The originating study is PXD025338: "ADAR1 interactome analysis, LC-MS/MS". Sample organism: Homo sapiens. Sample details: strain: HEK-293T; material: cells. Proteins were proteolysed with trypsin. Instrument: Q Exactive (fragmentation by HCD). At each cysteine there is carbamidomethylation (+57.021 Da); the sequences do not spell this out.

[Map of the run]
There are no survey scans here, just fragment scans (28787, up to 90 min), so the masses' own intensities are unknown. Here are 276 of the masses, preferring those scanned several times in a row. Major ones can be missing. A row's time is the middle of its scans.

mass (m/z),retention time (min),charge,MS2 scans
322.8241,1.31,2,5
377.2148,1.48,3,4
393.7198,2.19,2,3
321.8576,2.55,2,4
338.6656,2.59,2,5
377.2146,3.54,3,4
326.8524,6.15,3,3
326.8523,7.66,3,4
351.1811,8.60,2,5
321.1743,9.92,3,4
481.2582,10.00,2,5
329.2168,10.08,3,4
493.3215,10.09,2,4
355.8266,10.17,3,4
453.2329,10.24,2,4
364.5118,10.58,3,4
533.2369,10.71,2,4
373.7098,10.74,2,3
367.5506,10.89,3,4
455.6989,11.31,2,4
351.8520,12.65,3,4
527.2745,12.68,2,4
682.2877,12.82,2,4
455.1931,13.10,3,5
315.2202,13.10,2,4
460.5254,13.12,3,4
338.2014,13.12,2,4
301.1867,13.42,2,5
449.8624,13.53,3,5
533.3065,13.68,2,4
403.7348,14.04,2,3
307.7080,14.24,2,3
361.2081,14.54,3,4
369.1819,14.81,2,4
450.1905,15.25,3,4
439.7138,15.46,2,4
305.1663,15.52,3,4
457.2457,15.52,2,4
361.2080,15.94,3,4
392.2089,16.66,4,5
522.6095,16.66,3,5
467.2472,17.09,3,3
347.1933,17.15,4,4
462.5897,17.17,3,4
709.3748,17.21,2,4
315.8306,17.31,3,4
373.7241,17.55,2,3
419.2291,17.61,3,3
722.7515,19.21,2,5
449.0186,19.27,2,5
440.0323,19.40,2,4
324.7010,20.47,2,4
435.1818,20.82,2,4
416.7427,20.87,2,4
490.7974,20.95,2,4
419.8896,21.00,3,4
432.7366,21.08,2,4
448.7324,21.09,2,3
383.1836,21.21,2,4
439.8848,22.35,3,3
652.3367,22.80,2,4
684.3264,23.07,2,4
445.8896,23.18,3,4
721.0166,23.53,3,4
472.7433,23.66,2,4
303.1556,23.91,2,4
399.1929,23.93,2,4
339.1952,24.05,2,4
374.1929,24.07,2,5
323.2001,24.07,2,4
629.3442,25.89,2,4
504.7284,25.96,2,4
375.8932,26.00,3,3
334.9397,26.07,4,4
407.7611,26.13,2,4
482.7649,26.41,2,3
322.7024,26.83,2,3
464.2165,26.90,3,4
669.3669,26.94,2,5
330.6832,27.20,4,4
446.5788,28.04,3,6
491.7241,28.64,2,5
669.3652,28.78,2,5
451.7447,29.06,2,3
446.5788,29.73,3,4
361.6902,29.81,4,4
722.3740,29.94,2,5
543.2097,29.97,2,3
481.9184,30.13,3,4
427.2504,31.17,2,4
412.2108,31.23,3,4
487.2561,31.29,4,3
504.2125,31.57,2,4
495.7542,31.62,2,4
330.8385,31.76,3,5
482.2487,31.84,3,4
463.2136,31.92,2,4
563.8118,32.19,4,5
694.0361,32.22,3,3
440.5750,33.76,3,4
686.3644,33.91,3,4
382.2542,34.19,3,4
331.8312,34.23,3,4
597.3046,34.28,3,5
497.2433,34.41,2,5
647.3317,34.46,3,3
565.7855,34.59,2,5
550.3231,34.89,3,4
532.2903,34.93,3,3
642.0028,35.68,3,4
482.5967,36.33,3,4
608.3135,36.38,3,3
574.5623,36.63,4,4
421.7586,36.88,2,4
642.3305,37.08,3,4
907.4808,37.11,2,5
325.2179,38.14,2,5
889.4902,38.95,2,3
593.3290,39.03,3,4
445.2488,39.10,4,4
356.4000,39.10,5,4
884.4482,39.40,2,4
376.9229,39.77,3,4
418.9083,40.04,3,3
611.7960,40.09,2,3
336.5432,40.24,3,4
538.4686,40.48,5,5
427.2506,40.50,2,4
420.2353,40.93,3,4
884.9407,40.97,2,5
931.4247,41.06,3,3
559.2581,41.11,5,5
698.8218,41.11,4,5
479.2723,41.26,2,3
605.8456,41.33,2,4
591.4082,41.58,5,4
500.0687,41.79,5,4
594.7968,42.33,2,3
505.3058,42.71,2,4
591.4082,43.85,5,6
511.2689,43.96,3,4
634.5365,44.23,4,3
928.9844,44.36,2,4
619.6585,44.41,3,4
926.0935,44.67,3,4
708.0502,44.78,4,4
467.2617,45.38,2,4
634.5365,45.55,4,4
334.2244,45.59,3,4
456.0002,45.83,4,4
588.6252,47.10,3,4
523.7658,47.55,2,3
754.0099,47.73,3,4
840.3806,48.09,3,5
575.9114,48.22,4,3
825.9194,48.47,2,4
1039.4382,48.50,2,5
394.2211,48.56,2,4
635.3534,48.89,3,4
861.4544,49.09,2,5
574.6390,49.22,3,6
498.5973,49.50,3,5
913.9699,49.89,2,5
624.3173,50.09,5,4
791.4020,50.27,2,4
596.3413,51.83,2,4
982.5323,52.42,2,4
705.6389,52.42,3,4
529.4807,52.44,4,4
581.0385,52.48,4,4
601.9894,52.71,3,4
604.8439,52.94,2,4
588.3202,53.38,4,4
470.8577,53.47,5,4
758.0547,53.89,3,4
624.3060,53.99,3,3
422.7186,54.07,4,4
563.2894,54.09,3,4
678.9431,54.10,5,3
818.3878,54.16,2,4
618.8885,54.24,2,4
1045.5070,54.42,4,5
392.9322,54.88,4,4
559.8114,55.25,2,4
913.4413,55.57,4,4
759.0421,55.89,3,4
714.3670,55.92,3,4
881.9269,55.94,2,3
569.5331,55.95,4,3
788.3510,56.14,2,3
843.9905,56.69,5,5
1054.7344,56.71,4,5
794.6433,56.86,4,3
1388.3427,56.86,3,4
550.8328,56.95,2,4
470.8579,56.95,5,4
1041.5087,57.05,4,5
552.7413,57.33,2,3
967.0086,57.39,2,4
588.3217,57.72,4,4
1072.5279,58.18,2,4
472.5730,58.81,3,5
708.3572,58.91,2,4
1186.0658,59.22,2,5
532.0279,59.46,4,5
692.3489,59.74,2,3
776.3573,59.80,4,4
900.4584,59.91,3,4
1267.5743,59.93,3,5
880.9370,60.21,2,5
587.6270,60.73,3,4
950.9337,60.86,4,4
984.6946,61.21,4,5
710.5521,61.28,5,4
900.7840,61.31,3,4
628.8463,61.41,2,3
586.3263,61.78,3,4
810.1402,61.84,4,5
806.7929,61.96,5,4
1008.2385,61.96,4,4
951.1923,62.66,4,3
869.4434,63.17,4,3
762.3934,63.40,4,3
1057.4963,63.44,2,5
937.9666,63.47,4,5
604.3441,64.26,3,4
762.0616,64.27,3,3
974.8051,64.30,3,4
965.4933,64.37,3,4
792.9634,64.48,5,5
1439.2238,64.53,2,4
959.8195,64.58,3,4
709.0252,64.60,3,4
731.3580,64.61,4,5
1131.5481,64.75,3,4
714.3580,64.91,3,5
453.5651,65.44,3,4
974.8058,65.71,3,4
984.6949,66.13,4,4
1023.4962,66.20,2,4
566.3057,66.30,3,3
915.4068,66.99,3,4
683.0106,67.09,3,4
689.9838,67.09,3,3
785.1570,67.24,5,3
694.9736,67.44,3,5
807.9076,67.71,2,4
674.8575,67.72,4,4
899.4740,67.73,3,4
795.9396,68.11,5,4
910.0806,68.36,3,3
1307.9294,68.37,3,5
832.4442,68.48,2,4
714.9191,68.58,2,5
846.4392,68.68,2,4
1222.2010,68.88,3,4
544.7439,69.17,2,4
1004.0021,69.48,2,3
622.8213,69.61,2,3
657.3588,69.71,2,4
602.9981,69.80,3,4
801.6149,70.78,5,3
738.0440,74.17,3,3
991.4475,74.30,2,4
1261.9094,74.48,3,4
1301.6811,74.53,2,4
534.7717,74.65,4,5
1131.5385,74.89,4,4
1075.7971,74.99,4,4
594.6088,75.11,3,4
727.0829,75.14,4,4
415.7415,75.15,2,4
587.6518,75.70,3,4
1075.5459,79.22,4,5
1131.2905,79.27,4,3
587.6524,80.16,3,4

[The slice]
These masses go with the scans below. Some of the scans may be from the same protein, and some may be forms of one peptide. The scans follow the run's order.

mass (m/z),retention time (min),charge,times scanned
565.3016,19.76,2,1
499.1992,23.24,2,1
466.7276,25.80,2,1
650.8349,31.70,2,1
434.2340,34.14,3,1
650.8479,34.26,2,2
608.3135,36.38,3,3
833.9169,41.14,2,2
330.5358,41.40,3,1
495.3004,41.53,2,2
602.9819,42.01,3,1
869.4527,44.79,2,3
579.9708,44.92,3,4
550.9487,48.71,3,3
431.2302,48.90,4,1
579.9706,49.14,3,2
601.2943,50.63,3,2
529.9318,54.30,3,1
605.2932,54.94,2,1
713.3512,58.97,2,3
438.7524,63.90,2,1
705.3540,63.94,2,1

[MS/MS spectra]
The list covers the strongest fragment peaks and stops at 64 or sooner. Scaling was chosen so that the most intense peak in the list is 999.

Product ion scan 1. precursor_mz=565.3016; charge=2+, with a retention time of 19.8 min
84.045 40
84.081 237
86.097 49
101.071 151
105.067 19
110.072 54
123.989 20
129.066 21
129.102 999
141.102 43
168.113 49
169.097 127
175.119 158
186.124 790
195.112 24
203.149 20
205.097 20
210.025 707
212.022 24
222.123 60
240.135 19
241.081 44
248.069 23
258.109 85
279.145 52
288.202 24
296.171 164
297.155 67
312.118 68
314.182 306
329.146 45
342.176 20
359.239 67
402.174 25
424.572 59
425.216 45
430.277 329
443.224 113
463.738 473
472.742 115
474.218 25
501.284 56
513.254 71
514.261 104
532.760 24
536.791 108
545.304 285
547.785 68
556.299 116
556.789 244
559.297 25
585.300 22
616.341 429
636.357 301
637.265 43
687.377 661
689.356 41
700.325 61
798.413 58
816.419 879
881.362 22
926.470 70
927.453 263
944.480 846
Matched peaks:
- y8, 816.419
- y9, 944.480
- b2, 186.124
- y7, 687.377
- y9-H2O 2+, 463.738
- y6, 616.341
- y4, 430.277
- b3, 314.182
- y5, 545.304
- y9-NH3, 927.453
- prec-NH3 2+, 556.789
- imm. K-NH3, 84.081
- b3-H2O, 296.171
- y1, 175.119
- imm. Q, 101.071
- b2-NH3, 169.097
- prec-H2O 2+, 556.299
- y9 2+, 472.742
- b4, 443.224
- y10 2+, 536.791
- b5, 514.261
- int(QE), 258.109
- y9-H2O, 926.470
- b3-NH3, 297.155
- y3, 359.239
- b7, 700.325
- y8-H2O, 798.413
- b2-H2O, 168.113
- imm. L/I, 86.097
- b4-H2O, 425.216
- int(QEA), 329.146
- imm. E-H2O, 84.045
- y2, 288.202
- b6, 585.300
Best match: GKQEAADAALR
Estimated confidence: confident, 99%

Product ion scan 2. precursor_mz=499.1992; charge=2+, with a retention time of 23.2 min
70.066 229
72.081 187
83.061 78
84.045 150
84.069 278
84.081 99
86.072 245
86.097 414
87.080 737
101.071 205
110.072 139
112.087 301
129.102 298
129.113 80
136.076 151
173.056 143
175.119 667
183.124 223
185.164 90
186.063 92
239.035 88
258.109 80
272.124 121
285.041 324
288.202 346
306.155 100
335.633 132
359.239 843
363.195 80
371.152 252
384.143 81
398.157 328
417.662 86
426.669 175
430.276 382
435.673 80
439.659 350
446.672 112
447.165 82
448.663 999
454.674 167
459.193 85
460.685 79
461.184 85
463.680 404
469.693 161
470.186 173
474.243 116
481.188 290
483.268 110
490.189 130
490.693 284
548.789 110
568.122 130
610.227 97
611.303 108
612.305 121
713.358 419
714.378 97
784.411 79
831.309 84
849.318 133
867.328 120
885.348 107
Relative to scan 1, the neutral mass is about 132.20 Da lighter. The peaks in common include scan 1's y1, y2, y3 and y4. Moved by the same mass: that scan's b7 to 568.122 (b5 here).
Matched peaks:
- y3, 359.239
- y1, 175.119
- imm. L/I, 86.097
- y4, 430.276
- y2, 288.202
- imm. R-NH3, 112.087
- a1, 101.071
- imm. E-H2O, 84.045
- prec-H2O 2+, 490.189
- b5, 568.122
- int(EAA), 272.124
- imm. R, 129.113
- b2, 258.109
Best match: QEAADAALR plus an iron(III) ion in place of three protons (+52.911 Da), site not determined
Estimated confidence: probable, 90%

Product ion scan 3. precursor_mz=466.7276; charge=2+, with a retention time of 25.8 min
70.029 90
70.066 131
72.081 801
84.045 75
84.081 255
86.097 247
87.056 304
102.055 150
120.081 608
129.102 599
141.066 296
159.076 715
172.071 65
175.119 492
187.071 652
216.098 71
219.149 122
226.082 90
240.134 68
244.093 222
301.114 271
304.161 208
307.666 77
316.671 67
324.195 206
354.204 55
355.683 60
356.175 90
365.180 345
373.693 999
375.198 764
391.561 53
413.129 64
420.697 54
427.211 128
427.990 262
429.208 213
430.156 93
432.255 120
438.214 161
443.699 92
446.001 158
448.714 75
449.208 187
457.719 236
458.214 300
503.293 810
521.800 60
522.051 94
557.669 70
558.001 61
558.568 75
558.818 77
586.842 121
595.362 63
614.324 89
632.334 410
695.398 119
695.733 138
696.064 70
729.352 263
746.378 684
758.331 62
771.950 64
Matched peaks:
- y6 2+, 373.693
- y4, 503.293
- y3, 375.198
- a2, 159.076
- y6, 746.378
- b2, 187.071
- y1, 175.119
- y5, 632.334
- y6-NH3 2+, 365.180
- imm. N, 87.056
- prec-NH3 2+, 458.214
- b3, 301.114
- y6-NH3, 729.352
- imm. K-NH3, 84.081
- prec-H2O 2+, 457.719
- int(EN), 244.093
- y7-H2O 2+, 429.208
- y2, 304.161
- y7 2+, 438.214
- imm. E, 102.055
- b4, 430.156
- int(EN-H2O), 226.082
- y5-H2O, 614.324
- y5-H2O 2+, 307.666
- imm. E-H2O, 84.045
- int(EN-CO), 216.098
- y5 2+, 316.671
- b4-NH3, 413.129
- b7, 758.331
Best match: GENEKAER
Estimated confidence: confident, 99%

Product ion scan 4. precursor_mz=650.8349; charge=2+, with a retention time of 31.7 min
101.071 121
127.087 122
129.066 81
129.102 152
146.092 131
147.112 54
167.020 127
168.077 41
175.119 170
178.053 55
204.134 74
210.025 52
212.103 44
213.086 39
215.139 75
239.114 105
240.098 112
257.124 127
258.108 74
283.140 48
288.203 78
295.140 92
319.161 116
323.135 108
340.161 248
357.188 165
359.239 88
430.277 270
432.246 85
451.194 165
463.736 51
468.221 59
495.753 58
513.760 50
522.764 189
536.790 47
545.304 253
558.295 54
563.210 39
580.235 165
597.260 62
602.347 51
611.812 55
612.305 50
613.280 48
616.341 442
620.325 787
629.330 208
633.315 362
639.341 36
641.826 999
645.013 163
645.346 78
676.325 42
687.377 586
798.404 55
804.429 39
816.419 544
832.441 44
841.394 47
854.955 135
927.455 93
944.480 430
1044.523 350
Compared with scan 1, the neutral mass is about 171.07 Da heavier. Shared peaks include that scan's y2, y3, y4, y5, y6, y7, y8 and y9. Moved by the same mass: that scan's b2 to 357.188 (b3 here).
Matched peaks:
- prec-H2O 2+, 641.826
- y7, 687.377
- y8, 816.419
- y6, 616.341
- y9, 944.480
- y4, 430.277
- y5, 545.304
- b3-NH3, 340.161
- y1, 175.119
- b3, 357.188
- a1, 101.071
- int(QE-H2O), 240.098
- y9-NH3, 927.455
- y3, 359.239
- y2, 288.203
- int(QE), 258.108
- b5-NH3, 597.260
- b4-NH3, 468.221
- y8-H2O, 798.404
- y10 2+, 558.295
- y9-H2O 2+, 463.736
- b2-H2O, 168.077
Best match: QGK(+43.01)QEAADAALR
Estimated confidence: probable, 90%

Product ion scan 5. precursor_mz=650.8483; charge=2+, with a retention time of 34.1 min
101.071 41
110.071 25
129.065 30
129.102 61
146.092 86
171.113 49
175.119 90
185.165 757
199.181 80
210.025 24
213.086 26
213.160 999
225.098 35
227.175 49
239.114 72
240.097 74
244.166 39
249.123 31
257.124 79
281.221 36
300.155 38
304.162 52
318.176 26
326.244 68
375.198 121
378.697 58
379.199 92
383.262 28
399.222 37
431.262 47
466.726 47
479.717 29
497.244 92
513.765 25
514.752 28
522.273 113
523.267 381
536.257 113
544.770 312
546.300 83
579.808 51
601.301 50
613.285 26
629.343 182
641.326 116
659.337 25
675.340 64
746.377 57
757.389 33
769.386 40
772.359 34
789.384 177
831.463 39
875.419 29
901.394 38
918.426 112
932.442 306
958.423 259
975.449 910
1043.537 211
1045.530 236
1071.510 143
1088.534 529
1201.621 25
Compared with scan 3, this peptide measures about 368.24 Da heavier. Recurring here: scan 3's y1, y2 and y3.
Matched peaks:
- b2, 213.160
- y8, 975.449
- a2, 185.165
- y9, 1088.534
- y9 2+, 544.770
- y8-NH3, 958.423
- y6, 789.384
- y9-NH3, 1071.510
- y3, 375.198
- y9-NH3 2+, 536.257
- y7, 918.426
- y1, 175.119
- y4, 546.300
- int(LI-CO), 199.181
- b3, 326.244
- y5, 675.340
- y2, 304.162
- int(IG), 171.113
- int(LI), 227.175
- int(IGE), 300.155
- y7-NH3, 901.394
- y6-NH3, 772.359
- y8-NH3 2+, 479.717
- b4, 383.262
- y10, 1201.621
Best match: VLIGENEK(+43.01)AER
Estimated confidence: probable, 90%

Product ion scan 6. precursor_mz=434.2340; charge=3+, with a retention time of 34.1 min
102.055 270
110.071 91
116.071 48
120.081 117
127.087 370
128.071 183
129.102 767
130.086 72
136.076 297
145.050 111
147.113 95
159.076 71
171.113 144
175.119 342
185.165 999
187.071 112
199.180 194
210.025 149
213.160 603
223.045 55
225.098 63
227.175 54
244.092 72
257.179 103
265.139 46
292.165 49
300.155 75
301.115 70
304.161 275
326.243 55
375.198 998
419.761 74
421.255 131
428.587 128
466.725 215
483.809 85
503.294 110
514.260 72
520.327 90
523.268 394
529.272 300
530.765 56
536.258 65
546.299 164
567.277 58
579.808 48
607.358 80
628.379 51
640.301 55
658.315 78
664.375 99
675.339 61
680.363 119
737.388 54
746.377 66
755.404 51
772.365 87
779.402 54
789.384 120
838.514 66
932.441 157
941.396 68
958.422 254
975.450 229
The same neutral mass as scan 5, in a different charge state and at about the same time. Shared peaks include scan 5's b3, y1, y2, y3, y4, y5, y6 and y8.
Matched peaks:
- a2, 185.165
- y3, 375.198
- b2, 213.160
- y1, 175.119
- y4-NH3, 529.272
- y2, 304.161
- imm. E, 102.055
- y8-NH3, 958.422
- y8, 975.450
- int(LI-CO), 199.180
- y4, 546.299
- int(IG), 171.113
- y6, 789.384
- int(GE), 187.071
- y6-NH3, 772.365
- y5-NH3, 658.315
- int(IGE), 300.155
- int(EN), 244.092
- int(GE-CO), 159.076
- int(GEN), 301.115
- y9-NH3 2+, 536.258
- y5, 675.339
- b3, 326.243
- b7-H2O, 737.388
- int(LI), 227.175
- y4-NH3 2+, 265.139
Best match: VLIGENEK(+43.01)AER
Estimated confidence: probable, 90%

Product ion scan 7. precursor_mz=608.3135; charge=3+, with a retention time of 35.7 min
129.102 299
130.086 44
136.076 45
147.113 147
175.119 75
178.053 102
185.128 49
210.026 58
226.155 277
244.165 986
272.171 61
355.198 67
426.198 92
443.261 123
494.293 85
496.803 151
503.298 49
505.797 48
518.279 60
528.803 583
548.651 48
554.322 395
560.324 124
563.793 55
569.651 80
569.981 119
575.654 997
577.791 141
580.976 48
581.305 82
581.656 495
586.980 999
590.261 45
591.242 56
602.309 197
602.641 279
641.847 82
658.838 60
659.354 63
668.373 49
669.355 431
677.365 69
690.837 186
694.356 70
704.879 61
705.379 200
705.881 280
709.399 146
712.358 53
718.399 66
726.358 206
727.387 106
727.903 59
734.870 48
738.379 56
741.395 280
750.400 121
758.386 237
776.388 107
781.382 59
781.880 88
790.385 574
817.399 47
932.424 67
Matched peaks:
- prec-CH4SO 3+, 586.980
- prec-H3PO4 3+, 575.654
- y2, 244.165
- b9-H3PO4 2+, 528.803
- b13 2+, 790.385
- y6, 669.355
- y1-H2O, 129.102
- b13-H3PO4 2+, 741.395
- prec-NH3 3+, 602.641
- y2-H2O, 226.155
- b12 2+, 726.358
- prec-H2O 3+, 602.309
- b11 2+, 690.837
- y1, 147.113
- b9 2+, 577.791
- y4, 443.261
- int(PEAQ), 426.198
- b13-NH3 2+, 781.880
- b8 2+, 494.293
- b11-H3PO4 2+, 641.847
- b12-H3PO4 2+, 677.365
- y3-NH3, 355.198
- b4, 518.279
- b13-H2O 2+, 781.382
- y7-H3PO4, 738.379
- y1-NH3, 130.086
Best match: RTM(+15.99)LLLSRS(+79.97)PEAQPK
Estimated confidence: probable, 95%

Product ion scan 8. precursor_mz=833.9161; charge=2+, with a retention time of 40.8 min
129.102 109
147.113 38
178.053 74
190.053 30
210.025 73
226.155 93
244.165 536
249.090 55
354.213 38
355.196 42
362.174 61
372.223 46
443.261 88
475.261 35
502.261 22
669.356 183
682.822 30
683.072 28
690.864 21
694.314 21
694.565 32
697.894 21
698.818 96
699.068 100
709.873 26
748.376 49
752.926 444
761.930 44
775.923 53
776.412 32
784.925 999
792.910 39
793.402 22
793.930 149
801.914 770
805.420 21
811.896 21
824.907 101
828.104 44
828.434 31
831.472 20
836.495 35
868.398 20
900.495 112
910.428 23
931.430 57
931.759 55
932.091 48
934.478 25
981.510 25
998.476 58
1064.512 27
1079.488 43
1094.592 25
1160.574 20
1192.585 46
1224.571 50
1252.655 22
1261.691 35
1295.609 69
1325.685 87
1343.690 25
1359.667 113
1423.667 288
Against scan 7, the neutral mass is about 156.10 Da lighter. Recurring here: that scan's y1, y2, y4 and y6. Shifted by that mass: scan 7's b4 to 362.174 (b3 here).
Matched peaks:
- prec-H3PO4 2+, 784.925
- prec-CH4SO 2+, 801.914
- y2, 244.165
- b12, 1423.667
- y6, 669.356
- b12-CH4SO, 1359.667
- b8-H3PO4, 900.495
- y1-H2O, 129.102
- prec-H2O 2+, 824.907
- y2-H2O, 226.155
- y4, 443.261
- b12-H3PO4, 1325.685
- b11, 1295.609
- b3, 362.174
- b8, 998.476
- b2, 249.090
- b10, 1224.571
- y3, 372.223
- y9, 1079.488
- y3-NH3, 355.196
- y3-H2O, 354.213
- y1, 147.113
- b4, 475.261
- y12 2+, 709.873
- b8-CH4SO, 934.478
- y10-H3PO4, 1094.592
- y9-H3PO4, 981.510
- b10-CH4SO, 1160.574
- b7, 831.472
Best match: TM(+15.99)LLLSRS(+79.97)PEAQPK
Estimated confidence: probable, 95%

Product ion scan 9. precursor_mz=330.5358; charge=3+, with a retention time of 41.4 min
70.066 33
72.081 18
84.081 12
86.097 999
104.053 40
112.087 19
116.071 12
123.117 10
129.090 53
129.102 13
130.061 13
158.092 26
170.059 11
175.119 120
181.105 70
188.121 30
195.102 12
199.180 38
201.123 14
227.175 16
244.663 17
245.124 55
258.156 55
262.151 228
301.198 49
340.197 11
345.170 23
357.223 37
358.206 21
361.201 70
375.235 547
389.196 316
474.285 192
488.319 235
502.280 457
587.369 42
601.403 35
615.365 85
Matched peaks:
- imm. L/I, 86.097
- y3, 375.235
- b4, 502.280
- b3, 389.196
- y4, 488.319
- y2, 262.151
- a4, 474.285
- y1, 175.119
- b5, 615.365
- a3, 361.201
- y2-NH3, 245.124
- b2, 258.156
- a5, 587.369
- imm. M, 104.053
- int(LL-CO), 199.180
- y3-H2O, 357.223
- y5, 601.403
- y3 2+, 188.121
- y1-NH3, 158.092
- y3-NH3, 358.206
- imm. R-NH3, 112.087
- y4 2+, 244.663
- int(LL), 227.175
- int(LS), 201.123
- b3 2+, 195.102
Best match: RTMLLLSR
Estimated confidence: confident, 99%

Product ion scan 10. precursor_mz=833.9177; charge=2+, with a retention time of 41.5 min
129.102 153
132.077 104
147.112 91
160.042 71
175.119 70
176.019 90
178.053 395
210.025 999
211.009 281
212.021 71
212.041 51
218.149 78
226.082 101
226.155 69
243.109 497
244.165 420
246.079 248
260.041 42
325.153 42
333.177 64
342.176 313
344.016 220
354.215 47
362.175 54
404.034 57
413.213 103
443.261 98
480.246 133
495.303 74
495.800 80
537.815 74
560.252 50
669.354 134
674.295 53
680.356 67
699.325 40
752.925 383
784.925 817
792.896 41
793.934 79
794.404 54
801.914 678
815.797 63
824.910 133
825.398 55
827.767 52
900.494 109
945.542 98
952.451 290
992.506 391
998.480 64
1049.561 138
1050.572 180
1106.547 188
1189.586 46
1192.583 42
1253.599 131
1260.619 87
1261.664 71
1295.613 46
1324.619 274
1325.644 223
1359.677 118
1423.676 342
The same precursor as scan 8. Shared peaks include scan 8's b3, b8, b11, b12, y1, y2, y4 and y6.
Matched peaks:
- prec-H3PO4 2+, 784.925
- prec-CH4SO 2+, 801.914
- y2, 244.165
- b12, 1423.676
- y1-H2O, 129.102
- y6, 669.354
- prec-H2O 2+, 824.910
- b12-CH4SO, 1359.677
- b8-H3PO4, 900.494
- y4, 443.261
- y1, 147.112
- y2-H2O, 226.155
- b8, 998.480
- prec-NH3 2+, 825.398
- b3, 362.175
- y3-H2O, 354.215
- b11, 1295.613
- y10, 1192.583
Best match: TM(+15.99)LLLSRS(+79.97)PEAQPK
Estimated confidence: possible, 60%
Competing matches: TM(+15.99)LLLS(+79.97)RSPEAQPK [unlikely, 35%]
Same sequence; the site is what is uncertain.

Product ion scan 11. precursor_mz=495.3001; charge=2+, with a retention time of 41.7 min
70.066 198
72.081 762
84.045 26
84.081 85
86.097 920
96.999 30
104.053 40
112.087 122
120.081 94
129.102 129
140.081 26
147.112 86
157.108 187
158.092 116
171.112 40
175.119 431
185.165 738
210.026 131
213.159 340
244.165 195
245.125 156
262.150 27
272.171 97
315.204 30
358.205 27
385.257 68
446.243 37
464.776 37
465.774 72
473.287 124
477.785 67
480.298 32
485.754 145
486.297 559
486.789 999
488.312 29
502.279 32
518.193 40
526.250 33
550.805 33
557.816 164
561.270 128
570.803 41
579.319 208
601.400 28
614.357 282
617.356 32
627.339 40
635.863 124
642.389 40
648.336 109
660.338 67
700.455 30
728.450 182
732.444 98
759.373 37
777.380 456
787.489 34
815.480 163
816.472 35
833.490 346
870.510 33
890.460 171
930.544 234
Same neutral mass as scan 9, at another charge and at about the same time. Shared peaks include scan 9's b4, y1, y2, y4 and y5.
Matched peaks:
- prec-NH3 2+, 486.789
- imm. L/I, 86.097
- prec-H2O 2+, 486.297
- y1, 175.119
- y7, 833.490
- y1-H2O, 157.108
- b6, 728.450
- b7, 815.480
- y2-NH3, 245.125
- imm. R-NH3, 112.087
- y1-NH3, 158.092
- y6, 732.444
- imm. M, 104.053
- y7-NH3, 816.472
- a7, 787.489
- b4, 502.279
- a6, 700.455
- y4, 488.312
- y5, 601.400
- y3-NH3, 358.205
- y2, 262.150
Best match: RTMLLLSR
Estimated confidence: confident, 99%

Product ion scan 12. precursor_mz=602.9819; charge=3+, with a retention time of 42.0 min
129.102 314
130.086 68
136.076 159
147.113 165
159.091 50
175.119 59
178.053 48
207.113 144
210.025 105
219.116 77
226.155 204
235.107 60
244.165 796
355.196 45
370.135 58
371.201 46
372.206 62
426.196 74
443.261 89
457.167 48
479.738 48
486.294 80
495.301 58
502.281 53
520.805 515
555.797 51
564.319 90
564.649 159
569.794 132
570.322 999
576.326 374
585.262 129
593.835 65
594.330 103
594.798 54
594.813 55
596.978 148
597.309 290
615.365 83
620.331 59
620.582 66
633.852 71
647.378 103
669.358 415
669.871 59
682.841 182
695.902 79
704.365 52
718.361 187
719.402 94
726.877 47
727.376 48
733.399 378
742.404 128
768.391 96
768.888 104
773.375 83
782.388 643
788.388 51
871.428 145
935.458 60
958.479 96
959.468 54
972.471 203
Relative to scan 7, the neutral mass is about 15.99 Da lighter. Recurring here: that scan's y1, y2, y4 and y6. Shifted by that mass, divided by the ion's charge: scan 7's b4 to 502.281, b8 2+ to 486.294, b9 2+ to 569.794, b11 2+ to 682.841, b12 2+ to 718.361.
Matched peaks:
- prec-H3PO4 3+, 570.322
- y2, 244.165
- b13 2+, 782.388
- b9-H3PO4 2+, 520.805
- y6, 669.358
- b13-H3PO4 2+, 733.399
- y1-H2O, 129.102
- prec-NH3 3+, 597.309
- y2-H2O, 226.155
- b12 2+, 718.361
- b11 2+, 682.841
- y1, 147.113
- prec-H2O 3+, 596.978
- b9 2+, 569.794
- y4, 443.261
- b5, 615.365
- b8 2+, 486.294
- int(PEAQ), 426.196
- b11-H3PO4 2+, 633.852
- y1-NH3, 130.086
- b4, 502.281
- y3-NH3, 355.196
Best match: RTMLLLSRS(+79.97)PEAQPK
Estimated confidence: probable, 95%

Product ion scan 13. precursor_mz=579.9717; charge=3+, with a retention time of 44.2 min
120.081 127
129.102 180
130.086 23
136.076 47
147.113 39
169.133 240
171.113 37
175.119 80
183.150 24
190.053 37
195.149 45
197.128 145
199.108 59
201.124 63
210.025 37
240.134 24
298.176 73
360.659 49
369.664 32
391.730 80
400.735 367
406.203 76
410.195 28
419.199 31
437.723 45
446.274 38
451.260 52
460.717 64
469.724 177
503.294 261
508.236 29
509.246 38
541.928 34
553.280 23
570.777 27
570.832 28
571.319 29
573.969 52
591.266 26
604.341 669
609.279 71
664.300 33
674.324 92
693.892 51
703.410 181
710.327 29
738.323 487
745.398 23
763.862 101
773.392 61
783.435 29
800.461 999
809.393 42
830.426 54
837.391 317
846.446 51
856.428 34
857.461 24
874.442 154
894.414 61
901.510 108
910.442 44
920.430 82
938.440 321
Matched peaks:
- y8, 800.461
- y6, 604.341
- b6, 738.323
- y8 2+, 400.735
- b8, 938.440
- b7, 837.391
- y5, 503.294
- int(PV-CO), 169.133
- y7, 703.410
- b8 2+, 469.724
- b8-CH4SO, 874.442
- int(PV), 197.128
- imm. F, 120.081
- y9, 901.510
- b6-CH4SO, 674.324
- b8-H2O, 920.430
- y8-H2O 2+, 391.730
- y1, 175.119
- int(VTP), 298.176
- b5, 609.279
- b8-H2O 2+, 460.717
- int(VT), 201.124
- b15-H2O 2+, 773.392
- int(TP), 199.108
- y9 2+, 451.260
- prec-H2O 3+, 573.969
- b6-H2O 2+, 360.659
- a8, 910.442
- a7, 809.393
- y4, 446.274
- b9-H2O 2+, 509.246
- int(TP-CO), 171.113
- b6 2+, 369.664
- b7 2+, 419.199
- y8-NH3, 783.435
- b4, 508.236
- a6, 710.327
- b7-H2O 2+, 410.195
- b5-H2O, 591.266
Best match: RM(+15.99)GFTEVTPVTGASLR
Estimated confidence: confident, 99%

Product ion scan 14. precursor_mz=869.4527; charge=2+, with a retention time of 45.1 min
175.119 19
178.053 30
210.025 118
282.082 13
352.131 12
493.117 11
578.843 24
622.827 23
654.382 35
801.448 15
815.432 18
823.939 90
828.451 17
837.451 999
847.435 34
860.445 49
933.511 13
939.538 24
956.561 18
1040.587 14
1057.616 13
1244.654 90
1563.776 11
Matched peaks:
- prec-CH4SO 2+, 837.451
- prec-H2O 2+, 860.445
- y9-NH3, 939.538
- y11 2+, 578.843
- y1, 175.119
- y9, 956.561
- y10-NH3, 1040.587
- y10, 1057.616
- b3, 352.131
- b15, 1563.776
Best match: M(+15.99)GFTEVTPVTGASLRR
Estimated confidence: probable, 90%

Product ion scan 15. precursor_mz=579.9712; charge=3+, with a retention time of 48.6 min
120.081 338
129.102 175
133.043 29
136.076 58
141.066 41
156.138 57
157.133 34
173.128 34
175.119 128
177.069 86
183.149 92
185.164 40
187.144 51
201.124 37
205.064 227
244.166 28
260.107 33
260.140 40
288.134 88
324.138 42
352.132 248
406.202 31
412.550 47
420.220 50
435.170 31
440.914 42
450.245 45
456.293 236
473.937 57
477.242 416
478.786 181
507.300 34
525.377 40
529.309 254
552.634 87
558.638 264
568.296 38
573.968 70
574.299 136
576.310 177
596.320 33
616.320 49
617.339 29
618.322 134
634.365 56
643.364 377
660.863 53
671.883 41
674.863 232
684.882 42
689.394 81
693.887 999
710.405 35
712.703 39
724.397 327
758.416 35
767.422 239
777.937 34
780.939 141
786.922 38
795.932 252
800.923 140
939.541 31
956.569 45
Same neutral mass as scan 14, at another charge, but 4 min later. The peaks in common include scan 14's b3, y1 and y9.
Matched peaks:
- y13 2+, 693.887
- y12 2+, 643.364
- imm. F, 120.081
- prec-CH4SO 3+, 558.638
- y10 2+, 529.309
- y15 2+, 795.932
- b3, 352.132
- y14 2+, 767.422
- b2, 205.064
- y9 2+, 478.786
- prec-NH3 3+, 574.299
- y1, 175.119
- b3-CH4SO, 288.134
- a2, 177.069
- prec-H2O 3+, 573.968
- y12-H2O 2+, 634.365
- y9, 956.569
- a3, 324.138
- y13-H2O 2+, 684.882
- b2-CH4SO, 141.066
- y15-H2O 2+, 786.922
- int(VT), 201.124
- y14-H2O 2+, 758.416
- int(VT-CO), 173.128
- y9-NH3, 939.541
- b4-H2O, 435.170
Best match: M(+15.99)GFTEVTPVTGASLRR
Estimated confidence: probable, 90%

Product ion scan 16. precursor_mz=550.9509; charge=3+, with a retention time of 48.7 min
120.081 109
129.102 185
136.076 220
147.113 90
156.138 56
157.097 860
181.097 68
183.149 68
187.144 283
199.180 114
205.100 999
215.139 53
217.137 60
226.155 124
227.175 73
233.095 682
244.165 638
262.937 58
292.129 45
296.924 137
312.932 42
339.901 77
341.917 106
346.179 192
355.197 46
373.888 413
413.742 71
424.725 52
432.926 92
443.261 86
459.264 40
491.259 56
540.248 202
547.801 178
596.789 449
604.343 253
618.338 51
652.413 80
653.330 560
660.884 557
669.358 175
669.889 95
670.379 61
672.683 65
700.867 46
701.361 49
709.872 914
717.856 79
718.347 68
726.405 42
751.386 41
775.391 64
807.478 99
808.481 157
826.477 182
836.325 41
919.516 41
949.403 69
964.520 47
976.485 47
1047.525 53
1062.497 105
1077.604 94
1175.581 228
Compared with scan 8, the neutral mass is about 15.99 Da lighter. Recurring here: scan 8's y1, y2, y4, y6 and y12 2+. Shifted by that mass: scan 8's b3 to 346.179, b4 to 459.264.
Matched peaks:
- a2, 205.100
- y12 2+, 709.872
- b2, 233.095
- y2, 244.165
- y11 2+, 653.330
- y12-H3PO4 2+, 660.884
- y10 2+, 596.789
- y11-H3PO4 2+, 604.343
- y9 2+, 540.248
- b3, 346.179
- y1-H2O, 129.102
- y10-H3PO4 2+, 547.801
- y6, 669.358
- y2-H2O, 226.155
- int(LL-CO), 199.180
- b9-NH3, 1062.497
- y1, 147.113
- y4, 443.261
- int(LL), 227.175
- y13 2+, 775.391
- y9-H3PO4 2+, 491.259
- y12-NH3 2+, 701.361
- y3-NH3, 355.197
- y12-H2O 2+, 700.867
- y13-H3PO4 2+, 726.405
- b4, 459.264
Best match: TMLLLSRS(+79.97)PEAQPK
Estimated confidence: likely, 75%
Competing matches: TMLLLS(+79.97)RSPEAQPK [unlikely, 20%]
Same sequence; the site is what is uncertain.

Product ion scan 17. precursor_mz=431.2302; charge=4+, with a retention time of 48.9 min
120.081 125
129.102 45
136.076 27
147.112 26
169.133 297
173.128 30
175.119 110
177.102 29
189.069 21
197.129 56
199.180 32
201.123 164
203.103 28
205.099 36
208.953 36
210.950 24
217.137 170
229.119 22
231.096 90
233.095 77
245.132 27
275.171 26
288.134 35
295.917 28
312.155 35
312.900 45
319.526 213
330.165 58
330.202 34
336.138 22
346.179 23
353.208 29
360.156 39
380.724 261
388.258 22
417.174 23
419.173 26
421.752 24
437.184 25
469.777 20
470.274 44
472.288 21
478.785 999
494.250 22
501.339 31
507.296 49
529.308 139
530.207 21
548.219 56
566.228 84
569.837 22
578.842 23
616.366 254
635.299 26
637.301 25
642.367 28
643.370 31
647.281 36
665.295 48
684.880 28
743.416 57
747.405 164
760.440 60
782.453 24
Relative to scan 14, the neutral mass is about 16.00 Da lighter. Shared peaks include that scan's y1 and y11 2+. Shifted by that mass: scan 14's b3 to 336.138.
Matched peaks:
- y9 2+, 478.785
- int(PV-CO), 169.133
- y7 2+, 380.724
- y9 3+, 319.526
- int(VT), 201.123
- y10 2+, 529.308
- imm. F, 120.081
- y1, 175.119
- int(TE), 231.096
- b5, 566.228
- y7, 760.440
- int(TEV), 330.165
- y7-NH3, 743.416
- int(PV), 197.129
- b5-H2O, 548.219
- b6, 665.295
- y9-NH3 2+, 470.274
- b6-H2O, 647.281
- int(GF), 205.099
- int(TEV-H2O), 312.155
- y6 2+, 330.202
- y12 2+, 643.370
- int(VT-CO), 173.128
- y10 3+, 353.208
- int(GF-CO), 177.102
- int(TE-CO), 203.103
- y13-H2O 2+, 684.880
- y6-NH3, 642.367
- b4-H2O, 419.173
- a6, 637.301
- b4, 437.184
- y11 2+, 578.842
- b3, 336.138
- int(EV), 229.119
- y11-H2O 2+, 569.837
- b2, 189.069
- y9-H2O 2+, 469.777
Best match: MGFTEVTPVTGASLRR
Estimated confidence: confident, 99%

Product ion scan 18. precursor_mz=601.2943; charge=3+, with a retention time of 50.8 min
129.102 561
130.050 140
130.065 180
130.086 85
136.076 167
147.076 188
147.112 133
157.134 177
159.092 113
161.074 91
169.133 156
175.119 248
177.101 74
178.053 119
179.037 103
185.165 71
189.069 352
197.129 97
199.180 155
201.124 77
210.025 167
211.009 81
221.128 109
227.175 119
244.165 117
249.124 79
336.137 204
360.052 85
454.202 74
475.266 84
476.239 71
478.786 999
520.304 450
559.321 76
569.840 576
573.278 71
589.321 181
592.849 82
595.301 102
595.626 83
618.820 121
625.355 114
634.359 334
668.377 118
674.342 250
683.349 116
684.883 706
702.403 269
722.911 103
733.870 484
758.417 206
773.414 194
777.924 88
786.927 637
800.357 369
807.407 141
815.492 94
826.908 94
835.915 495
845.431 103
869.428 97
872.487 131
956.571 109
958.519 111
Compared with scan 17, the neutral mass is about 79.97 Da heavier. Recurring here: that scan's b2, b3, y1 and y9 2+. Moved by the same mass, divided by the ion's charge: that scan's y11 2+ to 618.820, y12 2+ to 683.349.
Matched peaks:
- y9 2+, 478.786
- y13-H3PO4 2+, 684.883
- y15-H3PO4 2+, 786.927
- y11-H3PO4 2+, 569.840
- y15 2+, 835.915
- y13 2+, 733.870
- y10-H3PO4 2+, 520.304
- b2, 189.069
- y12-H3PO4 2+, 634.359
- y12-H2O 2+, 674.342
- y1, 175.119
- y14-H3PO4 2+, 758.417
- b3, 336.137
- int(PV-CO), 169.133
- y14 2+, 807.407
- y11 2+, 618.820
- y12 2+, 683.349
- y9, 956.571
- int(FT-CO), 221.128
- int(PV), 197.129
- y15-H2O 2+, 826.908
- a2, 161.074
- prec-NH3 3+, 595.626
- int(FT), 249.124
- int(VT), 201.124
Best match: MGFTEVT(+79.97)PVTGASLRR
Estimated confidence: confident, 98%

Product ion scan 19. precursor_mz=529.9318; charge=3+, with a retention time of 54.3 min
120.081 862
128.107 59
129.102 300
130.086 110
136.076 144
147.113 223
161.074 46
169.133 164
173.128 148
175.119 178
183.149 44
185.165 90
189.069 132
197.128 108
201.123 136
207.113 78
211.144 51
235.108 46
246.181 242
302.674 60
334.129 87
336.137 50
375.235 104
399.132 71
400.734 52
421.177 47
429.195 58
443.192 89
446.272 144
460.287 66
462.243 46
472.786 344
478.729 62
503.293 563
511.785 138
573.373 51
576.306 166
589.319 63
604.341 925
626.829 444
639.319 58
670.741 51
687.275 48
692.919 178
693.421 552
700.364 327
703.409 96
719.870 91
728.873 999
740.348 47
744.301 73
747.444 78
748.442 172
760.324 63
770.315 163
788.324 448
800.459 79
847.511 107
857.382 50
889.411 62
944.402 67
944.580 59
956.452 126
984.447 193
Relative to scan 17, this peptide measures about 134.12 Da lighter. Shared peaks include scan 17's b2, b3 and y1. Shifted by that mass, divided by the ion's charge: scan 17's y12 2+ to 576.306 (y11 2+ here).
Matched peaks:
- y14 2+, 728.873
- y6, 604.341
- imm. F, 120.081
- y5, 503.293
- b7, 788.324
- y12 2+, 626.829
- y13 2+, 700.364
- b9, 984.447
- y1, 175.119
- y11 2+, 576.306
- int(PV-CO), 169.133
- b7-H2O, 770.315
- int(VT-CO), 173.128
- y4, 446.272
- int(VT), 201.123
- b2, 189.069
- a9, 956.452
- int(PV), 197.128
- y3, 375.235
- y7, 703.409
- y14-H2O 2+, 719.870
- y8, 800.459
- y6 2+, 302.674
- y8 2+, 400.734
- b3, 336.137
- b6, 687.275
- a2, 161.074
Best match: MGFTEVTPVTGASLR plus a sodium ion in place of a proton (+21.982 Da), site not determined
Estimated confidence: probable, 90%

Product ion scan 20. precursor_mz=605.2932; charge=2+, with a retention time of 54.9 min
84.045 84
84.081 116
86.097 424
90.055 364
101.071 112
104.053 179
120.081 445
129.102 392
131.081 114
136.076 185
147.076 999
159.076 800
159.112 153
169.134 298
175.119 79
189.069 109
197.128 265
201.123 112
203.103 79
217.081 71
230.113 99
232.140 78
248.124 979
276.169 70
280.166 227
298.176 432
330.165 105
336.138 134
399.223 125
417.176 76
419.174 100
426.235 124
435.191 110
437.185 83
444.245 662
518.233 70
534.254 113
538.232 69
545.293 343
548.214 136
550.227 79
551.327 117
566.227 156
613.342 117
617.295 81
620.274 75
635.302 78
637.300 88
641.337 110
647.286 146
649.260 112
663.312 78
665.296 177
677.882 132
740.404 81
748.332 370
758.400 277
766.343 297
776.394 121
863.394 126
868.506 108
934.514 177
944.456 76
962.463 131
Relative to scan 17, the neutral mass is about 512.32 Da lighter. Recurring here: that scan's b2, b3, b4, b5 and b6. Moved by the same mass: scan 17's y7 to 248.124 (y3 here).
Matched peaks:
- y2, 147.076
- y3, 248.124
- int(TG), 159.076
- y5, 444.245
- imm. F, 120.081
- int(VTP), 298.176
- b7-H2O, 748.332
- y1, 90.055
- y6, 545.293
- int(PV-CO), 169.134
- b7, 766.343
- int(PV), 197.128
- int(VTP-H2O), 280.166
- imm. M, 104.053
- b6, 665.296
- b5, 566.227
- b6-H2O, 647.286
- b5-H2O, 548.214
- b3, 336.138
- b9, 962.463
- b8, 863.394
- int(TPVT), 399.223
- y5-H2O, 426.235
- int(TG-CO), 131.081
- int(VT), 201.123
- int(GFTE), 435.191
- b2, 189.069
- int(TEV), 330.165
- b4-H2O, 419.174
- y3-H2O, 230.113
- a6, 637.300
- imm. E-H2O, 84.045
- b4, 437.185
- b9-H2O, 944.456
- a5, 538.232
Best match: MGFTEVTPVTGA
Estimated confidence: confident, 99%

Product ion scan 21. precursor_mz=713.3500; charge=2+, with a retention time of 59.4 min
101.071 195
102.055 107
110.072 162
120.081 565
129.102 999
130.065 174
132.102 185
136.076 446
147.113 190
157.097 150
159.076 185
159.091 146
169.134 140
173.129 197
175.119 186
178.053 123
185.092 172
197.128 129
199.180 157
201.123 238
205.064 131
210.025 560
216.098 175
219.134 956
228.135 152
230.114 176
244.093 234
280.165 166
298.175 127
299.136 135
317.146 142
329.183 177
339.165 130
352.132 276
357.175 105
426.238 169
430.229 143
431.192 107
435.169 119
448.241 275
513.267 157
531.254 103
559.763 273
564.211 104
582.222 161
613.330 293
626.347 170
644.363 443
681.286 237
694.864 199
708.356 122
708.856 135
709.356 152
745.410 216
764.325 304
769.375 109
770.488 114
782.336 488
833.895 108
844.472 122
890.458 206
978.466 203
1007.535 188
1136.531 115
Relative to scan 14, the neutral mass is about 312.21 Da lighter. The peaks in common include scan 14's b3. Moved by the same mass: that scan's y9 to 644.363 (y7 here), y10 to 745.410 (y8 here).
Matched peaks:
- y2, 219.134
- imm. F, 120.081
- b7, 782.336
- y7, 644.363
- b7-H2O, 764.325
- b3, 352.132
- y5, 448.241
- y2-H2O, 201.123
- b6, 681.286
- y8, 745.410
- b9, 978.466
- int(TG), 159.076
- y1, 132.102
- y4-H2O, 329.183
- int(TGA), 230.114
- int(GAS), 216.098
- y7-H2O, 626.347
- int(VTP-H2O), 280.165
- b5, 582.222
- int(PVTGAS), 513.267
- y5-H2O, 430.229
- int(TGAS), 317.146
- int(PV-CO), 169.134
- b2, 205.064
- int(PV), 197.128
- int(VTP), 298.175
- y9, 844.472
- b4-H2O, 435.169
- b11, 1136.531
- imm. E, 102.055
- b5-H2O, 564.211
Best match: M(+15.99)GFTEVTPVTGASL
Estimated confidence: confident, 99%

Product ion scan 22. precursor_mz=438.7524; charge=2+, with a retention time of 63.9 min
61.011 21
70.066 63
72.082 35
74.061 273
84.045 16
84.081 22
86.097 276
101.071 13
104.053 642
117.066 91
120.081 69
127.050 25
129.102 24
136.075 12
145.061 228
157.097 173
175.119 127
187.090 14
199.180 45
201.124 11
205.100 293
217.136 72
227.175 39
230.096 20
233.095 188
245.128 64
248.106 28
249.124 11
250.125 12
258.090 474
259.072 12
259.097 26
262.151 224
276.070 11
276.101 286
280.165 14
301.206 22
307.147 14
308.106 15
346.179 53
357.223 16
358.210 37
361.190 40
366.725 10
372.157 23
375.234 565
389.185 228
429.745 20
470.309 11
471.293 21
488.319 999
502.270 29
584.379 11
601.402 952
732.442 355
Compared with scan 9, this peptide measures about 113.10 Da lighter. The peaks in common include that scan's y1, y2, y3, y4 and y5. Moved by the same mass: scan 9's b2 to 145.061 (b1 here), b3 to 276.101 (b2 here), b4 to 389.185 (b3 here), b5 to 502.270 (b4 here).
Matched peaks:
- y4, 488.319
- y5, 601.402
- imm. M, 104.053
- y3, 375.234
- b2-H2O, 258.090
- y6, 732.442
- b2, 276.101
- imm. L/I, 86.097
- imm. T, 74.061
- b3, 389.185
- b1, 145.061
- y2, 262.151
- y1, 175.119
- a1, 117.066
- int(LL-CO), 199.180
- a3, 361.190
- int(LL), 227.175
- y3-NH3, 358.210
- b4, 502.270
- a2, 248.106
- y5 2+, 301.206
- y4-NH3, 471.293
- prec-H2O 2+, 429.745
- y3-H2O, 357.223
- int(LS), 201.124
- y5-NH3, 584.379
- y4-H2O, 470.309
- y6 2+, 366.725
Best match: (+43.01)-TMLLLSR
Estimated confidence: probable, 90%

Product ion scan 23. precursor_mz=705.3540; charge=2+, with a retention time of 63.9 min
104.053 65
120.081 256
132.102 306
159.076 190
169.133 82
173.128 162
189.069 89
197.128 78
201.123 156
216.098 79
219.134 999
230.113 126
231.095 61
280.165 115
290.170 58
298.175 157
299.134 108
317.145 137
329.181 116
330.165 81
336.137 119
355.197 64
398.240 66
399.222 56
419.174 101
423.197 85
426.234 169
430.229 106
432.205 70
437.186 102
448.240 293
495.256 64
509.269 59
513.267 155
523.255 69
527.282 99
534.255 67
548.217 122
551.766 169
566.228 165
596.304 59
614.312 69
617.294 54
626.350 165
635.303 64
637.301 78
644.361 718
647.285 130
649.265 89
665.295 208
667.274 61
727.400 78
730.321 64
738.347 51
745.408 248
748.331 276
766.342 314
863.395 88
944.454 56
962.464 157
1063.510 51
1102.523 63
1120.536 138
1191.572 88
Against scan 21, the neutral mass is about 15.99 Da lighter. Shared peaks include that scan's y1, y2, y5, y7 and y8. Moved by the same mass: scan 21's b2 to 189.069, b3 to 336.137, b5 to 566.228, b6 to 665.295, b7 to 766.342.
Matched peaks:
- y2, 219.134
- y7, 644.361
- b7, 766.342
- y1, 132.102
- y5, 448.240
- b7-H2O, 748.331
- imm. F, 120.081
- y8, 745.408
- b6, 665.295
- int(TG), 159.076
- int(PVTGA), 426.234
- y7-H2O, 626.350
- b5, 566.228
- b9, 962.464
- int(VTP), 298.175
- y2-H2O, 201.123
- int(PVTGAS), 513.267
- b11, 1120.536
- int(TGAS), 317.145
- b6-H2O, 647.285
- int(TGA), 230.113
- b5-H2O, 548.217
- b3, 336.137
- y4-H2O, 329.181
- int(VTP-H2O), 280.165
- y5-H2O, 430.229
- b4, 437.186
- b4-H2O, 419.174
- b2, 189.069
- b12, 1191.572
- b8, 863.395
- int(PV-CO), 169.133
- int(TEV), 330.165
- int(GAS), 216.098
- a6, 637.301
- y8-H2O, 727.400
- int(PV), 197.128
- imm. M, 104.053
- int(PVTG), 355.197
- b11-H2O, 1102.523
- int(TE), 231.095
- y3, 290.170
- int(TPVT), 399.222
- b9-H2O, 944.454
- a7, 738.347
- b10, 1063.510
Best match: MGFTEVTPVTGASL
Estimated confidence: confident, 98%

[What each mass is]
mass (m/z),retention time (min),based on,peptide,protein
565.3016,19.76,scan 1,GKQEAADAALR,ADAR
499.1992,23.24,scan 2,"QEAADAALR, carrying an iron(III) ion in place of three protons (+52.911 Da) at an undetermined site",ADAR
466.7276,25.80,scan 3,GENEKAER,ADAR
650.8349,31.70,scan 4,QGK(+43.01)QEAADAALR,ADAR
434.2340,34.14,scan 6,VLIGENEK(+43.01)AER,ADAR
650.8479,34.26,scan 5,VLIGENEK(+43.01)AER,ADAR
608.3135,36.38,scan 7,RTM(+15.99)LLLSRS(+79.97)PEAQPK,ADAR
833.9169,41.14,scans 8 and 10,TM(+15.99)LLLSRS(+79.97)PEAQPK,ADAR
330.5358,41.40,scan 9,RTMLLLSR,ADAR
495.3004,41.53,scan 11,RTMLLLSR,ADAR
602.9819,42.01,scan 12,RTMLLLSRS(+79.97)PEAQPK,ADAR
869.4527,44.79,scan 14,M(+15.99)GFTEVTPVTGASLRR,ADAR
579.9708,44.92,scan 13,RM(+15.99)GFTEVTPVTGASLR,ADAR
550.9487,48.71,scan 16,TMLLLSRS(+79.97)PEAQPK (site uncertain),ADAR
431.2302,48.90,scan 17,MGFTEVTPVTGASLRR,ADAR
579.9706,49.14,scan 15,M(+15.99)GFTEVTPVTGASLRR,ADAR
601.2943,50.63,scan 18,MGFTEVT(+79.97)PVTGASLRR,ADAR
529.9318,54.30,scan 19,MGFTEVTPVTGASLR with a sodium ion in place of a proton (+21.982 Da) (unlocalised),ADAR
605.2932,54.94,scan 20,MGFTEVTPVTGA,ADAR
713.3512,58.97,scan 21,M(+15.99)GFTEVTPVTGASL,ADAR
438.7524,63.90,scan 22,(+43.01)-TMLLLSR,ADAR
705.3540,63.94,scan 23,MGFTEVTPVTGASL,ADAR

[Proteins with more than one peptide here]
- Scans 1, 2, 3, 4, 5, 6, 7, 8, 9, 10, 11, 12, 13, 14, 15, 16, 17, 18, 19, 20, 21, 22 and 23: 14 peptides of Double-stranded RNA-specific adenosine deaminase (ADAR, P55265). These scans cover residues 779-831 of its 1226 residues.